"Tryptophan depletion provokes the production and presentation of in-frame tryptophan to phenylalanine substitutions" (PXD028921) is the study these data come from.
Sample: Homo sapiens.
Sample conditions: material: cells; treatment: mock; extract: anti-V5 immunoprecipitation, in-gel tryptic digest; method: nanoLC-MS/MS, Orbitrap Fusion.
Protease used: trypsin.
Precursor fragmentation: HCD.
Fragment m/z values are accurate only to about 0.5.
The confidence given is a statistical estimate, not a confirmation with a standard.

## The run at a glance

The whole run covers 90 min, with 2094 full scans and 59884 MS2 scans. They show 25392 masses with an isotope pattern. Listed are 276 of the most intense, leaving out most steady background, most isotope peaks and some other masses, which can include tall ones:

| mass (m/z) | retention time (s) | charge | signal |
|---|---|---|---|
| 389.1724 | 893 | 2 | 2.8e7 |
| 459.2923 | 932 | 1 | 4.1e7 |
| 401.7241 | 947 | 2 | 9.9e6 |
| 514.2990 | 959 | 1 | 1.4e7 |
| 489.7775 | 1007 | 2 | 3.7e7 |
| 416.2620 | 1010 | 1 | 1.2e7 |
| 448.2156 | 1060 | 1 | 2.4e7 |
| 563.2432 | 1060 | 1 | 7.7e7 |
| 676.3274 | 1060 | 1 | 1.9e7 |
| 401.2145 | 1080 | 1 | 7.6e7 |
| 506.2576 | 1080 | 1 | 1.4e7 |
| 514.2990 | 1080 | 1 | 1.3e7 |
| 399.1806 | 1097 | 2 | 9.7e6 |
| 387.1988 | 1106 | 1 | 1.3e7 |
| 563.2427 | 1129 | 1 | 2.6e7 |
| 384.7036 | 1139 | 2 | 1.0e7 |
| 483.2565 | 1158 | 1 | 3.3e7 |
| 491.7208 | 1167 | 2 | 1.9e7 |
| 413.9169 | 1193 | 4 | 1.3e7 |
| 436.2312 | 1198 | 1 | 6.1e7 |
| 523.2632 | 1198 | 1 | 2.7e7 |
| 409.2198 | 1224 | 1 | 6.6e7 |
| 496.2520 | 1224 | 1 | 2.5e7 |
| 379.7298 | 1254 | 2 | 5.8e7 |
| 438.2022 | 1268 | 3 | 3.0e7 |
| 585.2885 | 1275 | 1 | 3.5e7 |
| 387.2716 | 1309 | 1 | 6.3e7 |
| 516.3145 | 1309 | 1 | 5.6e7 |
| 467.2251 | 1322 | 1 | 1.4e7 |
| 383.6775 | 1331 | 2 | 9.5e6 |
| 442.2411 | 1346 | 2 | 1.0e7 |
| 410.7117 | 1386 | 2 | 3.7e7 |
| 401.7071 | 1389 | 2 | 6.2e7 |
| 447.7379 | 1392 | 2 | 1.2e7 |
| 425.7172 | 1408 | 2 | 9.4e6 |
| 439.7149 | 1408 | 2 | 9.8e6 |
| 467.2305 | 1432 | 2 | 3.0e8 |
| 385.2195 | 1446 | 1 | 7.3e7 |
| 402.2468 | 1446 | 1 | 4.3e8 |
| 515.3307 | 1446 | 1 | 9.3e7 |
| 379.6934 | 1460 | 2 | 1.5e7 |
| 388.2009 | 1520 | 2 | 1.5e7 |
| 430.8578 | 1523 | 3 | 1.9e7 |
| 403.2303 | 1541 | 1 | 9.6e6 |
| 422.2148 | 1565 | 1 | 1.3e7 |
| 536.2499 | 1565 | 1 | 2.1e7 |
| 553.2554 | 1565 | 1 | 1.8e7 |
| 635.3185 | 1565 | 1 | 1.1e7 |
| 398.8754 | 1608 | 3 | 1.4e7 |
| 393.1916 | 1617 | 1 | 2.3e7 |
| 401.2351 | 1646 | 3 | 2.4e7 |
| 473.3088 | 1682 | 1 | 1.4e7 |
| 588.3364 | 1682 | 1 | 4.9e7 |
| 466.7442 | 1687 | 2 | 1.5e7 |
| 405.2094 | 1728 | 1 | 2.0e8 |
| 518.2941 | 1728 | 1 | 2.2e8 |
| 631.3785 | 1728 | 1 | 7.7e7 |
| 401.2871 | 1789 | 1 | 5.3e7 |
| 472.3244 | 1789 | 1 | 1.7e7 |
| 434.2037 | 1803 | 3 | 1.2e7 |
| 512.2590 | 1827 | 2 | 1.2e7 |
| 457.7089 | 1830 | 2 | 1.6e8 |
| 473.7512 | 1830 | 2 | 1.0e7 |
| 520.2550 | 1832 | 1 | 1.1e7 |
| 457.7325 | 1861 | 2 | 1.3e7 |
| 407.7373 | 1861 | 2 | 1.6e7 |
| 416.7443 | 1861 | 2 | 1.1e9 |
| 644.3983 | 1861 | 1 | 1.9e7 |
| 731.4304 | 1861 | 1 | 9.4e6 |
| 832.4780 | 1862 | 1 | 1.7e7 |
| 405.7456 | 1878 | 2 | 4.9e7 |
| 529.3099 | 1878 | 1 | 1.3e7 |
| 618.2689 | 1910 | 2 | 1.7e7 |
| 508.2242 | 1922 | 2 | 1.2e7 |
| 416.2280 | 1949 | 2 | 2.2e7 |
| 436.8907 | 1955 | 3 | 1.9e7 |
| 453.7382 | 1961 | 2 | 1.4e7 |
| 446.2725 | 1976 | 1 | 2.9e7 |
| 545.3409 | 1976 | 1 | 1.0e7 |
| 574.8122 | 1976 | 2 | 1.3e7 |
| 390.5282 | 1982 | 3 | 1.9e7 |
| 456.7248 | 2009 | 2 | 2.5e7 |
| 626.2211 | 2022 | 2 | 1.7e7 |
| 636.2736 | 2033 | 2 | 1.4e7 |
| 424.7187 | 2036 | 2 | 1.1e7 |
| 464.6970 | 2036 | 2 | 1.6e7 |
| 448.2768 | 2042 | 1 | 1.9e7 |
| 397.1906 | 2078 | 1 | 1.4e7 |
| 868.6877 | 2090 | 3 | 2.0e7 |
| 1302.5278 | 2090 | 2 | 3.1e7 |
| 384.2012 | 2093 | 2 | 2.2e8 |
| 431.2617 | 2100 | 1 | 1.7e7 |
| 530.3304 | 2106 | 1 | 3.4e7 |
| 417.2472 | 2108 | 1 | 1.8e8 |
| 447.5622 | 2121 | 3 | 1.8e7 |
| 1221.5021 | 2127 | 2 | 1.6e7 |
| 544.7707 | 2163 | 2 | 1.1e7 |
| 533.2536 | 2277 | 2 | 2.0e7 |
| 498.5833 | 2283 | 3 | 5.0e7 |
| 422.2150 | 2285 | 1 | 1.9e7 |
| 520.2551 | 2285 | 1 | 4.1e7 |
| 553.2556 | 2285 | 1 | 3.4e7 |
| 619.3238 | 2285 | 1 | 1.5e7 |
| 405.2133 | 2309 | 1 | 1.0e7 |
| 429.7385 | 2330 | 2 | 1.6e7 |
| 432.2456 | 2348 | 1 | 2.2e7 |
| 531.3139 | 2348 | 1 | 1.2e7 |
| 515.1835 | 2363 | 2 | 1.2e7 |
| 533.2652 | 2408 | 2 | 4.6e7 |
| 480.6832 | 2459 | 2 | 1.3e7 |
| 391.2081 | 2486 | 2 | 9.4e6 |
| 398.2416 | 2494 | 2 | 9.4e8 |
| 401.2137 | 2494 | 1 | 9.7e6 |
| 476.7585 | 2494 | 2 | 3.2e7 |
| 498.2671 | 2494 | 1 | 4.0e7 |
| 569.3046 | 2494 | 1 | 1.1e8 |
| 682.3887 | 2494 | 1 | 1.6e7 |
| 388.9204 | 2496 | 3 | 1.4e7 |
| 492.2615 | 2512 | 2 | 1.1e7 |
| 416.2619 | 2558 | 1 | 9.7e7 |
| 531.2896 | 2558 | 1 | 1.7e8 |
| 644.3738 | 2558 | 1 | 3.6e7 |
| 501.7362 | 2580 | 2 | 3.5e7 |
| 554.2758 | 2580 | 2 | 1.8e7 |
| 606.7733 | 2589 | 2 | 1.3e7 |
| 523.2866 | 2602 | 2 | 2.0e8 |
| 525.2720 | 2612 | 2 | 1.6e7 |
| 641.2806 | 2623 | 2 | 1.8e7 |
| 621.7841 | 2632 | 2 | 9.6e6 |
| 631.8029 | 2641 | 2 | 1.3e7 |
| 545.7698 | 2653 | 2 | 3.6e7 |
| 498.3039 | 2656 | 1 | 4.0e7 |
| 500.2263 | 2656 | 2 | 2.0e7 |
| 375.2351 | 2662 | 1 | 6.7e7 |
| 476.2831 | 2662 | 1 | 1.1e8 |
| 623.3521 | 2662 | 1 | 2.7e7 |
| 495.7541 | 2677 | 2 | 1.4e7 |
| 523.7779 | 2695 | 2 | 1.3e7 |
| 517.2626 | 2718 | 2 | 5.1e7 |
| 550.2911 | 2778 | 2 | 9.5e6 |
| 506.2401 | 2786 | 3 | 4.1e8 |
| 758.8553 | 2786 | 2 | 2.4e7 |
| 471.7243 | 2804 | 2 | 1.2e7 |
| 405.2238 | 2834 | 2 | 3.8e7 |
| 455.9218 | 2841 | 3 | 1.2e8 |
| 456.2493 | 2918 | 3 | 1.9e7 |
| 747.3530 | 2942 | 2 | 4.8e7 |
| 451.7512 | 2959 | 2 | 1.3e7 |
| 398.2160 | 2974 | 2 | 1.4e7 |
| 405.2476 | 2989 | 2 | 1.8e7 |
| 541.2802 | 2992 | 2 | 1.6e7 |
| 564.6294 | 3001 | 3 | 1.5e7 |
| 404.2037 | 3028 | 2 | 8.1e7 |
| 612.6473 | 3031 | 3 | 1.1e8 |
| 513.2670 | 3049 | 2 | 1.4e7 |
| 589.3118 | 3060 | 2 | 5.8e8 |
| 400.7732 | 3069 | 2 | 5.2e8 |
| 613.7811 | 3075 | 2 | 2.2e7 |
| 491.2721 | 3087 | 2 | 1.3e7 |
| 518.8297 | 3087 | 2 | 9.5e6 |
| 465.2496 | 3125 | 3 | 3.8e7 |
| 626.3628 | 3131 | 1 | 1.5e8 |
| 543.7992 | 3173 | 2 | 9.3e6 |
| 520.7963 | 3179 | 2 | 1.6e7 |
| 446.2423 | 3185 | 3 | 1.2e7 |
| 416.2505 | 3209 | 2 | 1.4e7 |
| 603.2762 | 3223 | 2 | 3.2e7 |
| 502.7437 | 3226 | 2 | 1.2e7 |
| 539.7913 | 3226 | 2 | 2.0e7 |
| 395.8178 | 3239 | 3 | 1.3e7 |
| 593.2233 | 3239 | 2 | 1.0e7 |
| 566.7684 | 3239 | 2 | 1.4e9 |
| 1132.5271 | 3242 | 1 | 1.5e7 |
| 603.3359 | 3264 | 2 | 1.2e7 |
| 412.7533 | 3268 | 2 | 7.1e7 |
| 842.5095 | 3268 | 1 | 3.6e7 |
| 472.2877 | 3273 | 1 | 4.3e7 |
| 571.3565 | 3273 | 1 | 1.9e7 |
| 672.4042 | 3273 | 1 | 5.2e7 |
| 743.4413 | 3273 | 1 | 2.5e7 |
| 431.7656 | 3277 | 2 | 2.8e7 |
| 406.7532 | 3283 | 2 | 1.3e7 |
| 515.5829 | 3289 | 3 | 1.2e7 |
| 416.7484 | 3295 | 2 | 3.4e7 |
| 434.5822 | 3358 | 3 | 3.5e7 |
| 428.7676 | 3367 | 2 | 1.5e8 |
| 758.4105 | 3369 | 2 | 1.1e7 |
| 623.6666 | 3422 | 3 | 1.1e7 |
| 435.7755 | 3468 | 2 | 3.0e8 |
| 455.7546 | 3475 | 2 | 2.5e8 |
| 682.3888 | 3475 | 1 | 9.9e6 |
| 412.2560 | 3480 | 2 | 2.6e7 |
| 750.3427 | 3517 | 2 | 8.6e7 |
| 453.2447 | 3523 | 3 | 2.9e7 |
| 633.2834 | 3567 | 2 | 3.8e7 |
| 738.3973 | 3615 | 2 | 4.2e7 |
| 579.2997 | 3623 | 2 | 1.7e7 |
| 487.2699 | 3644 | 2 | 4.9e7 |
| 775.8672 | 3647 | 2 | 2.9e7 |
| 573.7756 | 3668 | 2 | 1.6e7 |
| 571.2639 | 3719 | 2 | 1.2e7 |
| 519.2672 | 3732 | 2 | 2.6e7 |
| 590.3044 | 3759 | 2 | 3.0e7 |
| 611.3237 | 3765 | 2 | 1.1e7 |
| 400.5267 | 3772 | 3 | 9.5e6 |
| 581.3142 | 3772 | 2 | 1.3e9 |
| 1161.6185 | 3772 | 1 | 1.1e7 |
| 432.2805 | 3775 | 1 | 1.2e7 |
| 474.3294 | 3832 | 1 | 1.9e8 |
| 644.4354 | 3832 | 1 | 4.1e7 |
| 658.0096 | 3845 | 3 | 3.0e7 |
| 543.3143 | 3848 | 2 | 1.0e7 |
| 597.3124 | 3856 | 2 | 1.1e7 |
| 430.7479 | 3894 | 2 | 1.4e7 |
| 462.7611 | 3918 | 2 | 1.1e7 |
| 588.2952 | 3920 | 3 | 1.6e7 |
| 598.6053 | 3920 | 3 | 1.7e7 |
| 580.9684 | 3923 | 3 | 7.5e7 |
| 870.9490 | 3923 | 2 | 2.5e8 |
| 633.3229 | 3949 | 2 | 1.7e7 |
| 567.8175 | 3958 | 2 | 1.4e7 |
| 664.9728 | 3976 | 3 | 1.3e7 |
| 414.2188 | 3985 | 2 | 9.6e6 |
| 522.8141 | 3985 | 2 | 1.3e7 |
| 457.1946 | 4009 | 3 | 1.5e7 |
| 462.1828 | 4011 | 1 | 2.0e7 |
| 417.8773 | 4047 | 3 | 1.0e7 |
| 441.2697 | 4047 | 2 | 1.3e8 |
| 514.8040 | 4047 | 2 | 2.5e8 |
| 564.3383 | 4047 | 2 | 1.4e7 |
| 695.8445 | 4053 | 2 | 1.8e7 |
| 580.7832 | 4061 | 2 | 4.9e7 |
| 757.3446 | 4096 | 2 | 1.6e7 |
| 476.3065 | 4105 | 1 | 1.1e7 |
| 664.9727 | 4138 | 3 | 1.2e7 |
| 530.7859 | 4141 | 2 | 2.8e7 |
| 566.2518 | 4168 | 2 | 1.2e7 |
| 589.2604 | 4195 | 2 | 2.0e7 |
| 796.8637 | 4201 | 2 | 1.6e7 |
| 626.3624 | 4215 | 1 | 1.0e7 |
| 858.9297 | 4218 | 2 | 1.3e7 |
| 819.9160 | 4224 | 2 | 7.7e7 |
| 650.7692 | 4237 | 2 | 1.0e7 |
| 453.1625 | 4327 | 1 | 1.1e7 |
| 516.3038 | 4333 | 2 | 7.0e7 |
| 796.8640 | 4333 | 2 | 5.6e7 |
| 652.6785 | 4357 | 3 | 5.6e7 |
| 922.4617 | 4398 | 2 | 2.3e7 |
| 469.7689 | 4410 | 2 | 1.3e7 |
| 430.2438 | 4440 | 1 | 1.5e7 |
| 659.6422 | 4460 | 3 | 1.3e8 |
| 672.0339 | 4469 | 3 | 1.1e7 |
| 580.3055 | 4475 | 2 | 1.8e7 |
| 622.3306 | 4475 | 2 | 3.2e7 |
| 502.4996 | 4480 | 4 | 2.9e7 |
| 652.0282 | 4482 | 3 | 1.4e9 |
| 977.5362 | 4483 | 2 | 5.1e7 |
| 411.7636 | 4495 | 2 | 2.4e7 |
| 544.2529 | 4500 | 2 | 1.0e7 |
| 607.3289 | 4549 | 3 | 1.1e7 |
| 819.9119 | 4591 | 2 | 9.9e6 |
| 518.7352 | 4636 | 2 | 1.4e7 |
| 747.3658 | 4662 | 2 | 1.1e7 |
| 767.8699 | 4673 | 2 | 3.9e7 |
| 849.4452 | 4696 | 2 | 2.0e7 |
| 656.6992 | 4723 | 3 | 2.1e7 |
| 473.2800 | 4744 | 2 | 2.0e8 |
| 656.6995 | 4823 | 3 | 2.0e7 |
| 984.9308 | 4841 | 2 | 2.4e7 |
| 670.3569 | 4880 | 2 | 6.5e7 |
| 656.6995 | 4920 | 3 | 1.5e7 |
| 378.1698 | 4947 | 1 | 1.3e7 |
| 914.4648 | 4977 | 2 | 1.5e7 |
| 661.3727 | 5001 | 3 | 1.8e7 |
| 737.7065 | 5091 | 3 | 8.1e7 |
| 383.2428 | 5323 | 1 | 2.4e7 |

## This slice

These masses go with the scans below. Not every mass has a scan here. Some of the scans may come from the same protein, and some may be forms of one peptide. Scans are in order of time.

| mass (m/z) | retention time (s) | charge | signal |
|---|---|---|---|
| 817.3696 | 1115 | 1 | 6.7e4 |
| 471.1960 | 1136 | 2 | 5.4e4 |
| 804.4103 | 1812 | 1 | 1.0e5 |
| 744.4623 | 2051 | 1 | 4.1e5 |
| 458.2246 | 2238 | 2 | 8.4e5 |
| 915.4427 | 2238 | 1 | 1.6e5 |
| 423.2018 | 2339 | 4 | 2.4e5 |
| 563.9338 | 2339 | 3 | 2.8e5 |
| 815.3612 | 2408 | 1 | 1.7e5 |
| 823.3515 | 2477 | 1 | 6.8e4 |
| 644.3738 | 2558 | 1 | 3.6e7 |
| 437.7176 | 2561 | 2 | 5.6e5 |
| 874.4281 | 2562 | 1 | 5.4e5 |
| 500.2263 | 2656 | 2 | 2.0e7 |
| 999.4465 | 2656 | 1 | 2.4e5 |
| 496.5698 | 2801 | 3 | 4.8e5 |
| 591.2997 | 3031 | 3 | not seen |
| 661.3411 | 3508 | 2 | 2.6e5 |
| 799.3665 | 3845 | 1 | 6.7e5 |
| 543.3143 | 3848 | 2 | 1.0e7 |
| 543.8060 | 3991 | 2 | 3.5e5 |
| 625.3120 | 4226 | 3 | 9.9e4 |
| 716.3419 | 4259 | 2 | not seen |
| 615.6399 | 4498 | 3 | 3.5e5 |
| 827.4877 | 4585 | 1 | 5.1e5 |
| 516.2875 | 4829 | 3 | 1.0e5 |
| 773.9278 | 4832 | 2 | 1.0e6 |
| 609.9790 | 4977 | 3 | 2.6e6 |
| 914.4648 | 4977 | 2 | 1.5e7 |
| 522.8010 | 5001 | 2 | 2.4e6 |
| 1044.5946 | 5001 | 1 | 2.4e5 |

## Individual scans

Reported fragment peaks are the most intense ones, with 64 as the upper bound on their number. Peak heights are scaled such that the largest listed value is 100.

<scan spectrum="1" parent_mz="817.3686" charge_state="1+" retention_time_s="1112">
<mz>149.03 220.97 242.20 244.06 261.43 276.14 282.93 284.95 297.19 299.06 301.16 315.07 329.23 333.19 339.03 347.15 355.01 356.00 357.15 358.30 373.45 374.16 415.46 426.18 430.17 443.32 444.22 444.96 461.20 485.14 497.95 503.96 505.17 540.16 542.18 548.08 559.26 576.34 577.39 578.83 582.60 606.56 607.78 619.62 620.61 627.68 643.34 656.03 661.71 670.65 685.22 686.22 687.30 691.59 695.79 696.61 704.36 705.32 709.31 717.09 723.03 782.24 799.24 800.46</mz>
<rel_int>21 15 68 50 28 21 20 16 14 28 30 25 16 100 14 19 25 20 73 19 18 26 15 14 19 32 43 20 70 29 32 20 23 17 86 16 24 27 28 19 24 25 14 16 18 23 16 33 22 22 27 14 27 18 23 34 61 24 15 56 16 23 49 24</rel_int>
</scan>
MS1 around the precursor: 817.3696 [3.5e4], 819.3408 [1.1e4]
Top candidate: [Acetyl]-AQDQGEK
Match confidence: 99%
Also possible: -
Source protein: Large ribosomal subunit protein uL5 (RPL11, P62913)
Annotation:
- y2+, 276.14
- y3+, 333.19
- y4+, 461.20
- y5+, 576.34
- y6+, 704.36
- b2+, 242.20
- b3+, 357.15
- b4+, 485.14
- b5+, 542.18
- y4-H2O+, 443.32
- y4-NH3+, 444.22
- b3+ 13C, 358.30
- y6+ 13C, 705.32

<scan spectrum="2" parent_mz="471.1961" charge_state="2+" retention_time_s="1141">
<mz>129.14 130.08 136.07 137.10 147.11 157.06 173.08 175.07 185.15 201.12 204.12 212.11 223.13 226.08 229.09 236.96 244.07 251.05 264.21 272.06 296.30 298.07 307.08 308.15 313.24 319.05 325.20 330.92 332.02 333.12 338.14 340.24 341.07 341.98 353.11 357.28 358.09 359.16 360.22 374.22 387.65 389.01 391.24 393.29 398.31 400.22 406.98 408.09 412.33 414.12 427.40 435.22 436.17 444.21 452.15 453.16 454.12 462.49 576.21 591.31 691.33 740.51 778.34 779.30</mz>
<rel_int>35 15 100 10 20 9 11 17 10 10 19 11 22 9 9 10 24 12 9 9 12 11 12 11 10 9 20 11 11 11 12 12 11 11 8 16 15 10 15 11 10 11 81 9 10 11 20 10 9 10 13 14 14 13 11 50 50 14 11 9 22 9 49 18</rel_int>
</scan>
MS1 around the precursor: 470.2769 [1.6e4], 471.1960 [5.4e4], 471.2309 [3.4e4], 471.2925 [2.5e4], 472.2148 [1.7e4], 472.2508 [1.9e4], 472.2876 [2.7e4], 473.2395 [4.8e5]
Top candidate: YSDNEEGK
Match confidence: 99%
Also possible: -
Source protein: Lamina-associated polypeptide 2, isoform alpha (TMPO, P42166)
Annotation:
- y1+, 147.11
- y2+, 204.12
- y5+, 576.21
- y6+, 691.33
- y7+, 778.34
- b2+, 251.05
- y1-H2O+, 129.14
- y4-H2O+, 444.21
- a2+, 223.13
- a3+, 338.14
- precursor-H2O++, 462.49
- y7+ 13C, 779.30

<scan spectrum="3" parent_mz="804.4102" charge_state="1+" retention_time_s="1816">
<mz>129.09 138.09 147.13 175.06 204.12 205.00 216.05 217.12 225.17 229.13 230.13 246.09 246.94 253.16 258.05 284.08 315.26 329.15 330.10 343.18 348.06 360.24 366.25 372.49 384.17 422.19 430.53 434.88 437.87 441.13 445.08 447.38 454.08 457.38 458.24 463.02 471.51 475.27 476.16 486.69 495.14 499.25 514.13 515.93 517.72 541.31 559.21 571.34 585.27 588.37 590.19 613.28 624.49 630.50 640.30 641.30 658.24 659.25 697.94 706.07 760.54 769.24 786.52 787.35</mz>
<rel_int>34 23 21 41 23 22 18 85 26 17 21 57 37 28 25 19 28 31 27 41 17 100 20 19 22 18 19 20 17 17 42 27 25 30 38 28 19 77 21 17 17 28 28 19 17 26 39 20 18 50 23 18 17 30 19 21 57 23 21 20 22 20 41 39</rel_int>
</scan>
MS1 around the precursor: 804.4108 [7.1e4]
Top candidate: SEIDNVK
Match confidence: 98%
Also possible: -
Source protein: Keratin, type II cytoskeletal 1 (KRT1, P04264) (or a close relative), a common contaminant
Annotation:
- y1+, 147.13
- y2+, 246.09
- y3+, 360.24
- y4+, 475.27
- y5+, 588.37
- b2+, 217.12
- b4+, 445.08
- b5+, 559.21
- b6+, 658.24
- y1-H2O+, 129.09
- y2-NH3+, 229.13
- y3-NH3+, 343.18
- y4-NH3+, 458.24
- b6-H2O+, 640.30
- y4+ 13C, 476.16
- b6+ 13C, 659.25

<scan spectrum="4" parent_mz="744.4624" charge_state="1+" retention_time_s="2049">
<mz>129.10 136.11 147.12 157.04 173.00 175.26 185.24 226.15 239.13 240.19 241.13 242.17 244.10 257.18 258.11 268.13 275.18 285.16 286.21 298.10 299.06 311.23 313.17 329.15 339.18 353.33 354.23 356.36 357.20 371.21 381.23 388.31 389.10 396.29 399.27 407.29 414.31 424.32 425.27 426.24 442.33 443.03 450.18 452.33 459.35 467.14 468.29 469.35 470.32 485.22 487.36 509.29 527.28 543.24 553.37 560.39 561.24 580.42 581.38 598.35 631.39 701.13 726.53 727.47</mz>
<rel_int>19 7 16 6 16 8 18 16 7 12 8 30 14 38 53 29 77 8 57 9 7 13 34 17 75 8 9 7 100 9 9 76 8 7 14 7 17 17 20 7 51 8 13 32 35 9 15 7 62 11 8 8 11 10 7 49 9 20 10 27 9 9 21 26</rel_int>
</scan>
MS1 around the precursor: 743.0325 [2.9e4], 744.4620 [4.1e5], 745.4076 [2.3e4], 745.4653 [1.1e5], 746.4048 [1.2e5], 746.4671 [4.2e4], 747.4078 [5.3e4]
Top candidate: LATALQK
Match confidence: 99%
Also possible: -
Source protein: Tropomyosin alpha-4 chain (TPM4, P67936) (or a close relative)
Annotation:
- y1+, 147.12
- y2+, 275.18
- y3+, 388.31
- y4+, 459.35
- y5+, 560.39
- y6+, 631.39
- b2+, 185.24
- b3+, 286.21
- b4+, 357.20
- b5+, 470.32
- b6+, 598.35
- y1-H2O+, 129.10
- y2-H2O+, 257.18
- y2-NH3+, 258.11
- b4-H2O+, 339.18
- b5-H2O+, 452.33
- b6-H2O+, 580.42
- a5+, 442.33
- precursor-H2O+, 726.53
- precursor-NH3+, 727.47
- y5+ 13C, 561.24
- b6-H2O+ 13C, 581.38

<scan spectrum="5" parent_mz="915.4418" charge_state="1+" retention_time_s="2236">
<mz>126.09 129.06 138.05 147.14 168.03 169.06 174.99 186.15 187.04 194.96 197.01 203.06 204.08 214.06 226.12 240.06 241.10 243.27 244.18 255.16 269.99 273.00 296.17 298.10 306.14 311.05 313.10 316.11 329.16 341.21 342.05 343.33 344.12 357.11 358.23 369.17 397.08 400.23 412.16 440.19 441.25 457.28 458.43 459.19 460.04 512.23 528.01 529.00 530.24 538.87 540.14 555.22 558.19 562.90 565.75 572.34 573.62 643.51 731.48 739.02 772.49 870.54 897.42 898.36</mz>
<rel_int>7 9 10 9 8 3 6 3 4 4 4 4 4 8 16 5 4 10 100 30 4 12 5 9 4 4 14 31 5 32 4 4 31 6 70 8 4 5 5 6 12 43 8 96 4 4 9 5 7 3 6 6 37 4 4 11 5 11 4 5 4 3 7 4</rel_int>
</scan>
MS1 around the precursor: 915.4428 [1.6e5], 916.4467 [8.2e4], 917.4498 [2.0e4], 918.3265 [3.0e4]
Top candidate: [Acetyl]-TEADVNPK
Match confidence: 99%
Also possible: -
Source protein: NHP2-like protein 1 (SNU13, P55769)
Annotation:
- y1+, 147.14
- y2+, 244.18
- y3+, 358.23
- y4+, 457.28
- y5+, 572.34
- b2+, 273.00
- b3+, 344.12
- b4+, 459.19
- b5+, 558.19
- y1-H2O+, 129.06
- y2-H2O+, 226.12
- y3-NH3+, 341.21
- b2-H2O+, 255.16
- b4-H2O+, 441.25
- y4+ 13C, 458.43
- b4+ 13C, 460.04

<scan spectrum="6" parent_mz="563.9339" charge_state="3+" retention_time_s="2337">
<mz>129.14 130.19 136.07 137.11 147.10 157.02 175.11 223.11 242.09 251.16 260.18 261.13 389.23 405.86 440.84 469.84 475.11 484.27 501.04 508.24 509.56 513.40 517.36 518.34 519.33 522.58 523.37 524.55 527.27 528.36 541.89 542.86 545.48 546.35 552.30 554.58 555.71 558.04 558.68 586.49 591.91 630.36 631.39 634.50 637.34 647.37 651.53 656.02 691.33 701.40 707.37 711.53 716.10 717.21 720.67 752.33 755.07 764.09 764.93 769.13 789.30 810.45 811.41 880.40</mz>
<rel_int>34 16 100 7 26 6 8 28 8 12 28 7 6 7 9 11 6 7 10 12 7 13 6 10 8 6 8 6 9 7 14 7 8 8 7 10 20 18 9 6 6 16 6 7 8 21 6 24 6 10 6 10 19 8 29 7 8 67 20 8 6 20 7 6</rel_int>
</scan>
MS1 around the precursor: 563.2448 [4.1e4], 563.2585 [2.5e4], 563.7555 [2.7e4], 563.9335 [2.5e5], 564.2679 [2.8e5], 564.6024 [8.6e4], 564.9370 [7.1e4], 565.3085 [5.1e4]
Top candidate: YSEKEDKYEEEIK
Match confidence: 99%
Also possible: -
Source protein: Tropomyosin alpha-4 chain (TPM4, P67936)
Annotation:
- y1+, 147.10
- y2+, 260.18
- y3+, 389.23
- y4+, 518.34
- y5+, 647.37
- y6+, 810.45
- y6++, 405.86
- y7++, 469.84
- y8++, 527.27
- y9++, 591.91
- y10++, 656.02
- y11++, 720.67
- y12++, 764.09
- b2+, 251.16
- b4+, 508.24
- b5+, 637.34
- b6+, 752.33
- b7+, 880.40
- b7++, 440.84
- b10++, 651.53
- b11++, 716.10
- y1-H2O+, 129.14
- y5-NH3+, 630.36
- y11-H2O++, 711.53
- b8-H2O++, 513.40
- a2+, 223.11
- precursor-H2O+++, 558.04
- imm Y, 136.07
- y5-NH3+ 13C, 631.39
- y6+ 13C, 811.41

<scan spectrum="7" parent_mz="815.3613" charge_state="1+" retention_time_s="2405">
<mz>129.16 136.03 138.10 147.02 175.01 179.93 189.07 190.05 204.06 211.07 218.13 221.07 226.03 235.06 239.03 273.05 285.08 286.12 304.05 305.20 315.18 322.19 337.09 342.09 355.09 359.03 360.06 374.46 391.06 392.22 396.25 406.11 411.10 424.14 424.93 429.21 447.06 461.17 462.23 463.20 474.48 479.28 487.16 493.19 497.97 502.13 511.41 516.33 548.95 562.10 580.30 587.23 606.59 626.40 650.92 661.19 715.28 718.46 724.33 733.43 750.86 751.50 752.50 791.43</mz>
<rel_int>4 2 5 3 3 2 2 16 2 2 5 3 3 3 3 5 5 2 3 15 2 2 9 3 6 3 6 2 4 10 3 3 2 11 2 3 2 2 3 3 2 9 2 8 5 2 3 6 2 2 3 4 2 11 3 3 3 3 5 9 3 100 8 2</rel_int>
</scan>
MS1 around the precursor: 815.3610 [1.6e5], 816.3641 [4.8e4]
Top candidate: [Acetyl]-M[Oxidation]FSSSAK
Match confidence: 99%
Also possible: -
Source protein: Small ribosomal subunit protein eS7 (RPS7, P62081)
Annotation:
- y3+, 305.20
- y4+, 392.22
- y5+, 479.28
- y6+, 626.40
- b1+, 190.05
- b2+, 337.09
- b3+, 424.14

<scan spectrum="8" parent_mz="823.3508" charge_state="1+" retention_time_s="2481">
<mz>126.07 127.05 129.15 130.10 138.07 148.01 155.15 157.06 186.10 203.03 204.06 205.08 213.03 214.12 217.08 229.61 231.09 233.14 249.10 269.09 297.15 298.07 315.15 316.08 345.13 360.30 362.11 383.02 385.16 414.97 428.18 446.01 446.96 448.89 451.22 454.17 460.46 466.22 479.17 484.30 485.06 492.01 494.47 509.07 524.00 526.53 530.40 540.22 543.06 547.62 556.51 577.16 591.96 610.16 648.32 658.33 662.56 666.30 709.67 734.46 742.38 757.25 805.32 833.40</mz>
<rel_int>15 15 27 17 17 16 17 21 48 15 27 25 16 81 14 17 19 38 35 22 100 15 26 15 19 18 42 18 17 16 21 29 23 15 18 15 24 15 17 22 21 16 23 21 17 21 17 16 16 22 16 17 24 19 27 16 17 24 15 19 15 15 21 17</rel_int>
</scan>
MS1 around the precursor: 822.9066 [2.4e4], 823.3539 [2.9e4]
Top candidate: NVTMETE
Match confidence: 99%
Also possible: -
Source protein: Signal recognition particle 9 kDa protein (SRP9, P49458)
Annotation:
- y1+, 148.01
- y2+, 249.10
- y5+, 610.16
- b2+, 214.12
- b3+, 315.15
- y2-H2O+, 231.09
- b3-H2O+, 297.15
- b4-H2O+, 428.18
- b6-H2O+, 658.33
- a2+, 186.10
- a6+, 648.32
- precursor-H2O+, 805.32

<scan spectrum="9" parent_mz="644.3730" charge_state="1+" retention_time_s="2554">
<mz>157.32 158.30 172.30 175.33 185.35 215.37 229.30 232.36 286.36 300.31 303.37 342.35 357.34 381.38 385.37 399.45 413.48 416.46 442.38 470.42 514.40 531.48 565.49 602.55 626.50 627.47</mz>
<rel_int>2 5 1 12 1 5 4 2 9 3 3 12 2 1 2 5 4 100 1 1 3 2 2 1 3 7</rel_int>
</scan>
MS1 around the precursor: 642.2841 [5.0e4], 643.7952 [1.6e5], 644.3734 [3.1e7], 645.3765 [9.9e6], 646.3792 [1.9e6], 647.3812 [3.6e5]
Top candidate: NGGVGIK
Match confidence: 70%
Also possible: -
Source protein: Heat shock protein 105 kDa (HSPH1, Q92598), if the peptide is right
Annotation:
- y4+, 416.46

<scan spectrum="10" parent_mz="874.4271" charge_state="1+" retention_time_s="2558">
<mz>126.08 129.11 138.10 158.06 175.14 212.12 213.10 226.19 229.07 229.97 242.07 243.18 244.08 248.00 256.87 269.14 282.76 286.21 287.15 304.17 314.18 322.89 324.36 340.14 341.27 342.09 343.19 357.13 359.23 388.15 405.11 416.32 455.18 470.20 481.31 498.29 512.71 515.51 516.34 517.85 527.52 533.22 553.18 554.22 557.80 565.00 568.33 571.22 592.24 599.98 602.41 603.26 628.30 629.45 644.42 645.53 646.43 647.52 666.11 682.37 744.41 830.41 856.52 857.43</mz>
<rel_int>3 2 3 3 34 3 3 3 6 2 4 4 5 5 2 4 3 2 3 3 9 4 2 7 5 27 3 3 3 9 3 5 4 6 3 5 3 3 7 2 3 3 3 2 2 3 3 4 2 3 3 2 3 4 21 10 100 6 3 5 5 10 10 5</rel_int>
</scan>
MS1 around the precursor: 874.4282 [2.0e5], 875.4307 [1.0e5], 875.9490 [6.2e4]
Top candidate: [Acetyl]-ADIQTER
Match confidence: 99%
Also possible: -
Source protein: Small ribosomal subunit protein uS17 (RPS11, P62280)
Annotation:
- y1+, 175.14
- y5+, 646.43
- b3+, 342.09
- y3-NH3+, 388.15
- a3+, 314.18
- precursor-H2O+, 856.52
- y5+ 13C, 647.52

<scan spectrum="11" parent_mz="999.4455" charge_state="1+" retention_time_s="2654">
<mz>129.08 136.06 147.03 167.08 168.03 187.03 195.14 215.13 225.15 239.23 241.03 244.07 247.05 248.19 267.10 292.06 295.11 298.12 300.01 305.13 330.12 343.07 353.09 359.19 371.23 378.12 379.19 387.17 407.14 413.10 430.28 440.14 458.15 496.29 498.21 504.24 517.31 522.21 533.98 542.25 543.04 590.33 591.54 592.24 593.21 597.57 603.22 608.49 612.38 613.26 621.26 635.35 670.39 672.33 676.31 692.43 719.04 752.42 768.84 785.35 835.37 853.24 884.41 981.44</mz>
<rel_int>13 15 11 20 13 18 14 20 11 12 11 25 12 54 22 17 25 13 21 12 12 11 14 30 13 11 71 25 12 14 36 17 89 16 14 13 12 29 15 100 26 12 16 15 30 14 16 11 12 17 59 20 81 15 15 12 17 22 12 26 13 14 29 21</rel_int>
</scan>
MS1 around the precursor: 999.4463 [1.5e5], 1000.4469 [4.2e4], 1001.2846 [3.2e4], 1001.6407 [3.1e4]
Top candidate: DVDGAYMTK
Match confidence: 99%
Also possible: -
Source protein: Keratin, type II cytoskeletal 1 (KRT1, P04264) (or a close relative), a common contaminant
Annotation:
- y1+, 147.03
- y2+, 248.19
- y3+, 379.19
- y4+, 542.25
- y5+, 613.26
- y6+, 670.39
- y7+, 785.35
- y8+, 884.41
- b2+, 215.13
- b3+, 330.12
- b4+, 387.17
- b5+, 458.15
- b6+, 621.26
- y1-H2O+, 129.08
- b5-H2O+, 440.14
- b6-H2O+, 603.22
- b8-H2O+, 835.37
- a4+, 359.19
- a5+, 430.28
- a6+, 593.21
- precursor-H2O+, 981.44

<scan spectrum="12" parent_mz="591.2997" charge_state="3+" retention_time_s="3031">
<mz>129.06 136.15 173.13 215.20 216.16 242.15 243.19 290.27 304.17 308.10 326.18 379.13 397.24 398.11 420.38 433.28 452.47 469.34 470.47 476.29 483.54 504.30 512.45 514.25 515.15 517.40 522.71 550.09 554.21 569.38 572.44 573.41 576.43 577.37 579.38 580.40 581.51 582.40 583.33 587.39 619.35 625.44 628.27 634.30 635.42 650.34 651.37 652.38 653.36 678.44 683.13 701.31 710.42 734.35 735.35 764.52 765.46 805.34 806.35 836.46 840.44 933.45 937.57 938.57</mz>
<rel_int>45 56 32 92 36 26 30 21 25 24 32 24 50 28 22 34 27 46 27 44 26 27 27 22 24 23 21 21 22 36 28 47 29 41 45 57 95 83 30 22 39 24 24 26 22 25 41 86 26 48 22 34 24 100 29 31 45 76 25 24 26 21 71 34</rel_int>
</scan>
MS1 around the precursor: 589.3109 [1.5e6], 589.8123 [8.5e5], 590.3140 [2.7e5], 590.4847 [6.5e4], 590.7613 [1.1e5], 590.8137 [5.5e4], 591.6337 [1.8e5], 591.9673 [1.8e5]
Top candidate: KIQVLQQ[Deamidated]QADDAEER
Match confidence: 80%
Also possible: KIQVLQQQ[Deamidated]ADDAEER, probability 10%; KIQVLQ[Deamidated]QQADDAEER, probability 5%
The doubt is over which residue is modified.
Source protein: Isoform 2 of Tropomyosin alpha-3 chain (TPM3, P06753-2) (or a close relative)
Annotation, assuming the first:
- y2+, 304.17
- y3+, 433.28
- y4+, 504.30
- y5+, 619.35
- y6+, 734.35
- y7+, 805.34
- y8+, 933.45
- y11++, 652.38
- b2+, 242.15
- b4+, 469.34
- b6+, 710.42
- b7++, 420.38
- b10++, 577.37
- y6+ 13C, 735.35
- y7+ 13C, 806.35

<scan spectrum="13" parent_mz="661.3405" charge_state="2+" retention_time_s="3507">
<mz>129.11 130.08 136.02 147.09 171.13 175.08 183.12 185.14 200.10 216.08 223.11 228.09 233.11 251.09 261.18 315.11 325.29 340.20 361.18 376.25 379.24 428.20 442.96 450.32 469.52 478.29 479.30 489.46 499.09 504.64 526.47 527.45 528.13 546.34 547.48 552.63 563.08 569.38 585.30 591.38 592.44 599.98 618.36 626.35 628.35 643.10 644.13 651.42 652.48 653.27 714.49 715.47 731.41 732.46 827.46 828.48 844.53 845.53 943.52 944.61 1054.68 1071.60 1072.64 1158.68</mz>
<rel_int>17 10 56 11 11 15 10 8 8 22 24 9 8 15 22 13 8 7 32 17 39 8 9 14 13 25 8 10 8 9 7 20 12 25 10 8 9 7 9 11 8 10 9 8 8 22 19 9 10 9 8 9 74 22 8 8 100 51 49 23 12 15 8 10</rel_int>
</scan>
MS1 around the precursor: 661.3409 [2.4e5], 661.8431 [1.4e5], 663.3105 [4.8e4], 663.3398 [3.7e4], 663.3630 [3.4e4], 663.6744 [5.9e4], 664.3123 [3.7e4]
Top candidate: YSQVLANGLDNK
Match confidence: 99%
Also possible: -
Source protein: Small ribosomal subunit protein uS13 (RPS18, P62269)
Annotation:
- y1+, 147.09
- y2+, 261.18
- y3+, 376.25
- y5+, 546.34
- y7+, 731.41
- y8+, 844.53
- y9+, 943.52
- y10+, 1071.60
- y11+, 1158.68
- b2+, 251.09
- b3+, 379.24
- b4+, 478.29
- b5+, 591.38
- y1-H2O+, 129.11
- y8-NH3+, 827.46
- b2-H2O+, 233.11
- b3-H2O+, 361.18
- a2+, 223.11
- a4+, 450.32
- precursor-H2O++, 652.48
- b4+ 13C, 479.30
- y5+ 13C, 547.48
- y7+ 13C, 732.46
- y8+ 13C, 845.53
- y9+ 13C, 944.61
- y10+ 13C, 1072.64

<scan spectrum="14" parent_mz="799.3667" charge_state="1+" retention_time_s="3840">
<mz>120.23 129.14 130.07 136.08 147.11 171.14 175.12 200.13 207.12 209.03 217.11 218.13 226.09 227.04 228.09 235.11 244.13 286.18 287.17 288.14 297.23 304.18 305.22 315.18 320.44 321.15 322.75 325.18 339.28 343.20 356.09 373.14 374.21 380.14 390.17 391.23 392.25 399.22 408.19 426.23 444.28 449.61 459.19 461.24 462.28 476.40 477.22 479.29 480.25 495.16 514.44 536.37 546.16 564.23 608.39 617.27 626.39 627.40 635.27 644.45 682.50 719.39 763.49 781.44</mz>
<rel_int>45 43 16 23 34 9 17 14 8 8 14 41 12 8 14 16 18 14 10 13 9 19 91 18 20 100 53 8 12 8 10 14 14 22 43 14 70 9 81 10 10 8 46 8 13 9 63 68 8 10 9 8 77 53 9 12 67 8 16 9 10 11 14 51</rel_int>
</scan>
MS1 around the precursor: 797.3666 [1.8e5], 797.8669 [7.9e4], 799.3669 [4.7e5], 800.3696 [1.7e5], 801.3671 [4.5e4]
Relative to scan 7, the neutral mass is about 15.99 Da lighter. The peaks in common include that scan's y3+, y4+, y5+ and y6+. Shifted by that mass: scan 7's b2+ to 321.15, b3+ to 408.19.
Top candidate: [Acetyl]-MFSSSAK
Match confidence: 99%
Also possible: -
Source protein: Small ribosomal subunit protein eS7 (RPS7, P62081)
Annotation:
- y1+, 147.11
- y2+, 218.13
- y3+, 305.22
- y4+, 392.25
- y5+, 479.29
- y6+, 626.39
- b2+, 321.15
- b3+, 408.19
- b4+, 495.16
- y1-H2O+, 129.14
- y2-H2O+, 200.13
- y3-NH3+, 288.14
- y4-H2O+, 374.21
- y5-H2O+, 461.24
- b3-H2O+, 390.17
- b4-H2O+, 477.22
- b5-H2O+, 564.23
- b6-H2O+, 635.27
- precursor-H2O+, 781.44
- b3-H2O+ 13C, 391.23
- y5+ 13C, 480.25
- y6+ 13C, 627.40

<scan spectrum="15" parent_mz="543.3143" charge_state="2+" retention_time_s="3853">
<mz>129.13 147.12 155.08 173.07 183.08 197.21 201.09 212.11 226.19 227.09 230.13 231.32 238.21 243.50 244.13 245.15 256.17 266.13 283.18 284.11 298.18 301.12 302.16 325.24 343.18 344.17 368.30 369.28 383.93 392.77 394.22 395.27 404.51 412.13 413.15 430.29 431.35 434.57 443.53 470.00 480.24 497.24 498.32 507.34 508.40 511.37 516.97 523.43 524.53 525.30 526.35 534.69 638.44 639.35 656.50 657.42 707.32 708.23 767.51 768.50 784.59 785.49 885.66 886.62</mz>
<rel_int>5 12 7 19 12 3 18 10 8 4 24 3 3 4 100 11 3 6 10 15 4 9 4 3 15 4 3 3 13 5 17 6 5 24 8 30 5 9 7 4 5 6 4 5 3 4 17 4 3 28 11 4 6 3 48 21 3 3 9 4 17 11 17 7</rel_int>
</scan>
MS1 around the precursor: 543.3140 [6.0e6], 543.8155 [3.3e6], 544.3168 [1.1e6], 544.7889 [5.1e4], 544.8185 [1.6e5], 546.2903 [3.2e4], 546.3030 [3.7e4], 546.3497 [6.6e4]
Top candidate: EATQILSVPK
Match confidence: 99%
Also possible: -
Source protein: Lamina-associated polypeptide 2, isoform alpha (TMPO, P42166)
Annotation:
- y1+, 147.12
- y2+, 244.13
- y3+, 343.18
- y6+, 656.50
- y7+, 784.59
- y8+, 885.66
- b2+, 201.09
- y1-H2O+, 129.13
- y2-H2O+, 226.19
- y3-H2O+, 325.24
- y7-NH3+, 767.51
- y7-H2O++, 383.93
- b2-H2O+, 183.08
- b3-H2O+, 284.11
- b4-H2O+, 412.13
- a2+, 173.07
- y4+ or b4+, 430.29
- b5-H2O+ or y5-H2O+, 525.30
- y6+ 13C, 657.42
- y7-NH3+ 13C, 768.50
- y7+ 13C, 785.49
- y8+ 13C, 886.62

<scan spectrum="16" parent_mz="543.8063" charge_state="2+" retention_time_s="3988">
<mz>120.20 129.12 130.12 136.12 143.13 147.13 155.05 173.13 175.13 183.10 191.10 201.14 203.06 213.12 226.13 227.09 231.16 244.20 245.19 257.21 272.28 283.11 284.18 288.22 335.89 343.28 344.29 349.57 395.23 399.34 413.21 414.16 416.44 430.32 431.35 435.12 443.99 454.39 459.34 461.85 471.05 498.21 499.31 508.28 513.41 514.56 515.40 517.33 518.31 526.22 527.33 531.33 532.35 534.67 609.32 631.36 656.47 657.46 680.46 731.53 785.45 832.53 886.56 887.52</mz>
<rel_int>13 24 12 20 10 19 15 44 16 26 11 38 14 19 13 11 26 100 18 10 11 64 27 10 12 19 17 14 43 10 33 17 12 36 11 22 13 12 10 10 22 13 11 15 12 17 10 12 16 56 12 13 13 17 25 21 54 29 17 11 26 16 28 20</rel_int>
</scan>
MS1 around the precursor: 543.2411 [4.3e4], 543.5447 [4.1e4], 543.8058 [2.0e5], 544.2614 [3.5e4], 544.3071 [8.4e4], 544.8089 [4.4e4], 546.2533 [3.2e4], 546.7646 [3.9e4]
Compared with scan 15, the neutral mass is about 0.98 Da heavier. The peaks in common include that scan's b2+, y1+, y2+, y3+ and y6+.
Top candidate: EATQ[Deamidated]ILSVPK
Match confidence: 99%
Also possible: -
Source protein: Lamina-associated polypeptide 2, isoform alpha (TMPO, P42166)
Annotation:
- y1+, 147.13
- y2+, 244.20
- y3+, 343.28
- y4+, 430.32
- y5++, 272.28
- y6+, 656.47
- y7+, 785.45
- y8+, 886.56
- y8++, 443.99
- b2+, 201.14
- y1-H2O+, 129.12
- b2-H2O+, 183.10
- b4-H2O+, 413.21
- a2+, 173.13
- y8+ 13C, 887.52

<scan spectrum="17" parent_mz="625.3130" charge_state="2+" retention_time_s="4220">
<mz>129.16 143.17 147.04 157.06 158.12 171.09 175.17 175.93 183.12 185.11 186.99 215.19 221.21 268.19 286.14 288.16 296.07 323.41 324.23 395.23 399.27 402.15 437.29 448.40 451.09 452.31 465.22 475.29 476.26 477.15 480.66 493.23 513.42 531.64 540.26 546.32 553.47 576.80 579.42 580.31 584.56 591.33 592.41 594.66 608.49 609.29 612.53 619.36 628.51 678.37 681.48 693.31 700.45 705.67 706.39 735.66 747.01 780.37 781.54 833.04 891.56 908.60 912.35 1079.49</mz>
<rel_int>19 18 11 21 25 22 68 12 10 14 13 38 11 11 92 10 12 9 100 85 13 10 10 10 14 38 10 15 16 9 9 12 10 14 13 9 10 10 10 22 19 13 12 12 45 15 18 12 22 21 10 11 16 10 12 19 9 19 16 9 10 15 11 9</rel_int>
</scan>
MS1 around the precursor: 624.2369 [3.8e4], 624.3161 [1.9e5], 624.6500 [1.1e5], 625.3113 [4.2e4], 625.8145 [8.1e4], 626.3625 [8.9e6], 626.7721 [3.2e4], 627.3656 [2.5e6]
Top candidate: no reliable match

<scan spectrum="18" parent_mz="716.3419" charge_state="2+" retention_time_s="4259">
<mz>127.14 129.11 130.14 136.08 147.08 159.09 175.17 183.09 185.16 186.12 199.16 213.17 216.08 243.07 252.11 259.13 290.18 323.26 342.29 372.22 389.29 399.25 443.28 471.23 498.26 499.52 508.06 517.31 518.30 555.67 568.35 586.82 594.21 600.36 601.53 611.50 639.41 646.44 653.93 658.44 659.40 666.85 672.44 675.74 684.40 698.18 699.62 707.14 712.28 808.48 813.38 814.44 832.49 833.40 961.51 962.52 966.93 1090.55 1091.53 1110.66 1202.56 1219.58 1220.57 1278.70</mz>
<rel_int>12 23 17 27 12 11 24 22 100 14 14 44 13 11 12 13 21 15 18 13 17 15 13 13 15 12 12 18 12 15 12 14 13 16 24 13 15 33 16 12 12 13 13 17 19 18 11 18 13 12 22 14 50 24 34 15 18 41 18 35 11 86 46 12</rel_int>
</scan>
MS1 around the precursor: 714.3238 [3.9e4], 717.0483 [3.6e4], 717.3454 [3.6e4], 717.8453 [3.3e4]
Top candidate: VIEEEWQQ[Deamidated]VDR
Match confidence: 55%
Also possible: VIEEEWQ[Deamidated]QVDR, probability 40%
The doubt is over which residue is modified.
Source protein: Lamina-associated polypeptide 2, isoform alpha (TMPO, P42166)
Annotation, assuming the first:
- y1+, 175.17
- y2+, 290.18
- y3+, 389.29
- y4+, 518.30
- y5+, 646.44
- y6+, 832.49
- y7+, 961.51
- y8+, 1090.55
- y9+, 1219.58
- y10++, 666.85
- b2+, 213.17
- b3+, 342.29
- b4+, 471.23
- b5+, 600.36
- y3-NH3+, 372.22
- y9-NH3+, 1202.56
- a2+, 185.16
- a4+, 443.28
- imm W, 159.09
- y6+ 13C, 833.40
- y7+ 13C, 962.52
- y8+ 13C, 1091.53
- y9+ 13C, 1220.57

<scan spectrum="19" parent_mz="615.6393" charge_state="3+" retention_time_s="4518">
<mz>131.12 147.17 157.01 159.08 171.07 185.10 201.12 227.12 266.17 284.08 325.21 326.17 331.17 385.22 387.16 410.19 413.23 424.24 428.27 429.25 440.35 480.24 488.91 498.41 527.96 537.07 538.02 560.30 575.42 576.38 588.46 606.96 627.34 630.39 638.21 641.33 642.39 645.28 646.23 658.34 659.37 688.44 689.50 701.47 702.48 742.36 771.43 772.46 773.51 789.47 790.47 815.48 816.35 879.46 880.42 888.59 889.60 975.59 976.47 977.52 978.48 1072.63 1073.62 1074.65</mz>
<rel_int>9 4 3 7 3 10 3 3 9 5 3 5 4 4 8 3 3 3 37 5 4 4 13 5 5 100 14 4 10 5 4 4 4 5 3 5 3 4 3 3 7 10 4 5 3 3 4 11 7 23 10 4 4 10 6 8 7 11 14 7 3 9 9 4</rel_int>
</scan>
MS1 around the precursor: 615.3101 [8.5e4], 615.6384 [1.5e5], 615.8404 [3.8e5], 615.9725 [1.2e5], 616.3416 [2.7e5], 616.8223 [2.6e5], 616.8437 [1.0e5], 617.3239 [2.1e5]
Top candidate: APQ[Deamidated]VYVLPPPEEEM[Oxidation]TK
Match confidence: 55%
Also possible: -
Annotation:
- y1+, 147.17
- y7+, 879.46
- y8+, 976.47
- y8++, 488.91
- y9+, 1073.62
- y9++, 537.07
- b5+, 560.30
- b6+, 659.37
- b7+, 772.46
- b6-H2O+, 641.33
- b7+ 13C, 773.51
- y7+ 13C, 880.42
- y8+ 13C, 977.52
- y9+ 13C, 1074.65

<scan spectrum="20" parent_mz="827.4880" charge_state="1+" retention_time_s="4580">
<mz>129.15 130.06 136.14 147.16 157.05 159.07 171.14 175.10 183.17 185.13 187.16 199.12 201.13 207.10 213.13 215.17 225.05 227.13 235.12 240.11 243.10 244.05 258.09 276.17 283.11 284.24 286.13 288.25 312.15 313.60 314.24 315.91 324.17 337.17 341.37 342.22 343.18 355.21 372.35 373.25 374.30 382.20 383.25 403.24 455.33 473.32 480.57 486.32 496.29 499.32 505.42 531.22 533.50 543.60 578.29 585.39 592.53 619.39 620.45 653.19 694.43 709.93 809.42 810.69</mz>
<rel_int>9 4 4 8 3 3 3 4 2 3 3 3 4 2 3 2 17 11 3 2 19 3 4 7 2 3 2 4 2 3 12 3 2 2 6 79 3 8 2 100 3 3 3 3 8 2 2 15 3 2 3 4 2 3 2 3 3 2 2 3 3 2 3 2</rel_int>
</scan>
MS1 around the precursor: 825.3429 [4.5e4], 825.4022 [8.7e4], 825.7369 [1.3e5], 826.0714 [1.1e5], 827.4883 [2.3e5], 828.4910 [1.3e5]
Top candidate: [Acetyl]-SLVIPEK
Match confidence: 99%
Also possible: -
Source protein: Small ribosomal subunit protein uS13 (RPS18, P62269)
Annotation:
- y3+, 373.25
- y4+, 486.32
- b2+, 243.10
- b3+, 342.22
- b4+, 455.33
- y1-H2O+, 129.15
- a2+, 215.17
- a3+, 314.24
- y3+ 13C, 374.30

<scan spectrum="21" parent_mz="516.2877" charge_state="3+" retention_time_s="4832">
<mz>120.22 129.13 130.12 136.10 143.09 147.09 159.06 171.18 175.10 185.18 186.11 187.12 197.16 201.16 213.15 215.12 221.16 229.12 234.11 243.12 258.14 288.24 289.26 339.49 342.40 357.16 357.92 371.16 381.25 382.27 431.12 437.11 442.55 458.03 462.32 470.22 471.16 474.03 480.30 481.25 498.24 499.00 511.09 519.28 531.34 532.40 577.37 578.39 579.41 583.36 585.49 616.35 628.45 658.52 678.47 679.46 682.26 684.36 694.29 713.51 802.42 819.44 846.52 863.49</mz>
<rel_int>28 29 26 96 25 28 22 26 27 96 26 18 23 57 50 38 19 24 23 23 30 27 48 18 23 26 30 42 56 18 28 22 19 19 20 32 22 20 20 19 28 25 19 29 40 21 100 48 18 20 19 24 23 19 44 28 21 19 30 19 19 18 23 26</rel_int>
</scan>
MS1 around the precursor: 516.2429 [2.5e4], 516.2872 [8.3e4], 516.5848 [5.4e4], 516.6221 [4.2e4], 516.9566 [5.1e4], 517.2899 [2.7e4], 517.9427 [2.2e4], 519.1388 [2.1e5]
Top candidate: VLEQLTGQTPVFSK
Match confidence: 99%
Also possible: -
Source protein: Large ribosomal subunit protein uL5 (RPL11, P62913)
Annotation:
- y1+, 147.09
- y2+, 234.11
- y3+, 381.25
- y4+, 480.30
- y5+, 577.37
- y5++, 289.26
- y6+, 678.47
- y8+, 863.49
- b2+, 213.15
- b4+, 470.22
- b5+, 583.36
- b6+, 684.36
- b7++, 371.16
- y1-H2O+, 129.13
- y4-H2O+, 462.32
- a2+, 185.18
- imm F, 120.22
- y3+ 13C, 382.27
- y5+ 13C, 578.39

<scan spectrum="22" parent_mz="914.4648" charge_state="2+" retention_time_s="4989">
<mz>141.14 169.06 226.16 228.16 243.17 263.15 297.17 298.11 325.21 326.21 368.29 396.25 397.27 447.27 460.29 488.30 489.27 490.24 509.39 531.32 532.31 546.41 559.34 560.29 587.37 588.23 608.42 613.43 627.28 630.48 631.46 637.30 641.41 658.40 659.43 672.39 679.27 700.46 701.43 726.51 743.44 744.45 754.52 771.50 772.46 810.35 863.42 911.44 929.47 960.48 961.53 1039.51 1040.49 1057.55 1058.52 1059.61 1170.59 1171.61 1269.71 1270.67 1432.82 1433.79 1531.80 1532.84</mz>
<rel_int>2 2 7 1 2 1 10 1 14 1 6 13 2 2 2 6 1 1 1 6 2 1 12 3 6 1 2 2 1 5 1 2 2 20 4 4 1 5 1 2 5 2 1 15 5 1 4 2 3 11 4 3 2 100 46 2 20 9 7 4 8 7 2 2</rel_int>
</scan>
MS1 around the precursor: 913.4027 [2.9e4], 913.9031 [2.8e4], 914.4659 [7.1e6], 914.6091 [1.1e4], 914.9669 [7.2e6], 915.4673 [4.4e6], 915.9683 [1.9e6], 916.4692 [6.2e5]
Top candidate: APQVYVLPPPEEEMTK
Match confidence: 99%
Also possible: -
Annotation:
- y5+, 637.30
- y7+, 863.42
- y8+, 960.48
- y9+, 1057.55
- y10+, 1170.59
- y11+, 1269.71
- y13+, 1531.80
- b3+, 297.17
- b4+, 396.25
- b5+, 559.34
- b6+, 658.40
- b7+, 771.50
- y9-H2O+, 1039.51
- b6-NH3+, 641.41
- a2+, 141.14
- a4+, 368.29
- a5+, 531.32
- a6+, 630.48
- a7+, 743.44
- b4+ 13C, 397.27
- b5+ 13C, 560.29
- b6+ 13C, 659.43
- b7+ 13C, 772.46
- y8+ 13C, 961.53
- y9+ 13C, 1058.52
- y10+ 13C, 1171.61
- y11+ 13C, 1270.67
- y13+ 13C, 1532.84

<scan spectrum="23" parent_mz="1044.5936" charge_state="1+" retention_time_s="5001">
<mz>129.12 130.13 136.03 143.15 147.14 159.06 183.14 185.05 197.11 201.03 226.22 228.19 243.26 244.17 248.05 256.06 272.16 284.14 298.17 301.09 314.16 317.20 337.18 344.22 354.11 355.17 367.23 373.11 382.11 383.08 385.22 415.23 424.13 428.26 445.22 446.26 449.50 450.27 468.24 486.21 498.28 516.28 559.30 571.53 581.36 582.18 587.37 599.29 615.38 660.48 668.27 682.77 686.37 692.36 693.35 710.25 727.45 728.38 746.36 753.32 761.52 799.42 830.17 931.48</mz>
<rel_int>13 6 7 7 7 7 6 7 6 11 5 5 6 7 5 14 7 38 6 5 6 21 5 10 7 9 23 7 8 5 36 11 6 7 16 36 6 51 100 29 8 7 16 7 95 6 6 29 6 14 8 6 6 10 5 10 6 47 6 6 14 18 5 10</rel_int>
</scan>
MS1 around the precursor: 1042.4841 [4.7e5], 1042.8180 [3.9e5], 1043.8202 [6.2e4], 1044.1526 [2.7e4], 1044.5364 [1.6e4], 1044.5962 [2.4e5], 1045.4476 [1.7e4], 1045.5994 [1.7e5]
Top candidate: [Acetyl]-AGITTIEAVK
Match confidence: 99%
Also possible: -
Source protein: Isoform 2 of Tropomyosin alpha-3 chain (TPM3, P06753-2) (or a close relative)
Annotation:
- y3+, 317.20
- y4+, 446.26
- y5+, 559.30
- y6+, 660.48
- y7+, 761.52
- y9+, 931.48
- b3+, 284.14
- b4+, 385.22
- b5+, 486.21
- b6+, 599.29
- b7+, 728.38
- b8+, 799.42
- y1-H2O+, 129.12
- b5-H2O+, 468.24
- b6-H2O+, 581.36
- b7-H2O+, 710.25
- a2+, 143.15
- a3+, 256.06
- b6-H2O+ 13C, 582.18

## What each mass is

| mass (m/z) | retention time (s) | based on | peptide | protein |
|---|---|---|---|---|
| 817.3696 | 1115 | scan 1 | [Acetyl]-AQDQGEK | RPL11 |
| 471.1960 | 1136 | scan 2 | YSDNEEGK | TMPO |
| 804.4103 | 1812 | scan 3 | SEIDNVK | KRT1 (or a close relative), a contaminant |
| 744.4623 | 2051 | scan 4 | LATALQK | TPM4 (or a close relative) |
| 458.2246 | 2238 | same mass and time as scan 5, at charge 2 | [Acetyl]-TEADVNPK | SNU13 |
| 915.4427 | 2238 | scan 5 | [Acetyl]-TEADVNPK | SNU13 |
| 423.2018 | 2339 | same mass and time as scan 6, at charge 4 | YSEKEDKYEEEIK | TPM4 |
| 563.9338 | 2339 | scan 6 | YSEKEDKYEEEIK | TPM4 |
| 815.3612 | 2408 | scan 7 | [Acetyl]-M[Oxidation]FSSSAK | RPS7 |
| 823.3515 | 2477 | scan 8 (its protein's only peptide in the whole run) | NVTMETE | SRP9 (rests on one peptide) |
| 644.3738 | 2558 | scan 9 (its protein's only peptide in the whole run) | NGGVGIK (uncertain) | HSPH1, if the peptide is right (rests on one peptide) |
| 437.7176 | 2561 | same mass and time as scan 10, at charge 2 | [Acetyl]-ADIQTER | RPS11 |
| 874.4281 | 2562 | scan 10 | [Acetyl]-ADIQTER | RPS11 |
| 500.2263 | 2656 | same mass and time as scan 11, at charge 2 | DVDGAYMTK | KRT1 (or a close relative), a contaminant |
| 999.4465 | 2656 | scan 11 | DVDGAYMTK | KRT1 (or a close relative), a contaminant |
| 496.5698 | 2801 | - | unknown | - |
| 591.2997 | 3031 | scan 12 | KIQVLQQ[Deamidated]QADDAEER (site uncertain) | TPM3 (or a close relative) |
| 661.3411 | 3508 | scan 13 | YSQVLANGLDNK | RPS18 |
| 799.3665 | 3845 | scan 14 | [Acetyl]-MFSSSAK | RPS7 |
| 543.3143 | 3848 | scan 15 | EATQILSVPK | TMPO |
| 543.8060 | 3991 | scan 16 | EATQ[Deamidated]ILSVPK | TMPO |
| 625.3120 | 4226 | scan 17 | unknown | - |
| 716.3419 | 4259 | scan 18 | VIEEEWQQ[Deamidated]VDR (site uncertain) | TMPO |
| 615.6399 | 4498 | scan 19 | APQ[Deamidated]VYVLPPPEEEM[Oxidation]TK (uncertain) | - |
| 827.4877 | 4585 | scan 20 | [Acetyl]-SLVIPEK | RPS18 |
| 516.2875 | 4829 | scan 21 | VLEQLTGQTPVFSK | RPL11 |
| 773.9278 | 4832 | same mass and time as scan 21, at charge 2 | VLEQLTGQTPVFSK | RPL11 |
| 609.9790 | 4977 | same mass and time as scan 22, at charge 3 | APQVYVLPPPEEEMTK | - |
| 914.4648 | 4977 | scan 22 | APQVYVLPPPEEEMTK | - |
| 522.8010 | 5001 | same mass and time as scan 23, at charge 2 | [Acetyl]-AGITTIEAVK | TPM3 (or a close relative) |
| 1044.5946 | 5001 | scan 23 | [Acetyl]-AGITTIEAVK | TPM3 (or a close relative) |

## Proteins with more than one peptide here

- Scans 1 and 21: 2 peptides of Large ribosomal subunit protein uL5 (RPL11, P62913). These scans cover residues 2-8 and 39-52 of its 178 residues.
- Scans 2, 15, 16 and 18: 3 peptides of Lamina-associated polypeptide 2, isoform alpha (TMPO, P42166). These scans cover residues 183-190, 501-511 and 526-535 of its 694 residues.
- Scans 3 and 11: 2 peptides of Keratin, type II cytoskeletal 1 (KRT1, P04264), a common contaminant. These scans cover residues 290-298 and 410-416 of its 644 residues.
- Scans 4 and 6: 2 peptides of Tropomyosin alpha-4 chain (TPM4, P67936). These scans cover residues 70-76 and 178-190 of its 248 residues. 1 of the peptides could also come from a close relative.
- Scans 12 and 23: 2 peptides of Isoform 2 of Tropomyosin alpha-3 chain (TPM3, P06753-2). These scans cover residues 2-11 and 13-27 of its 248 residues. Each could also come from a close relative.
- Scans 13 and 20: 2 peptides of Small ribosomal subunit protein uS13 (RPS18, P62269). These scans cover residues 2-8 and 95-106 of its 152 residues.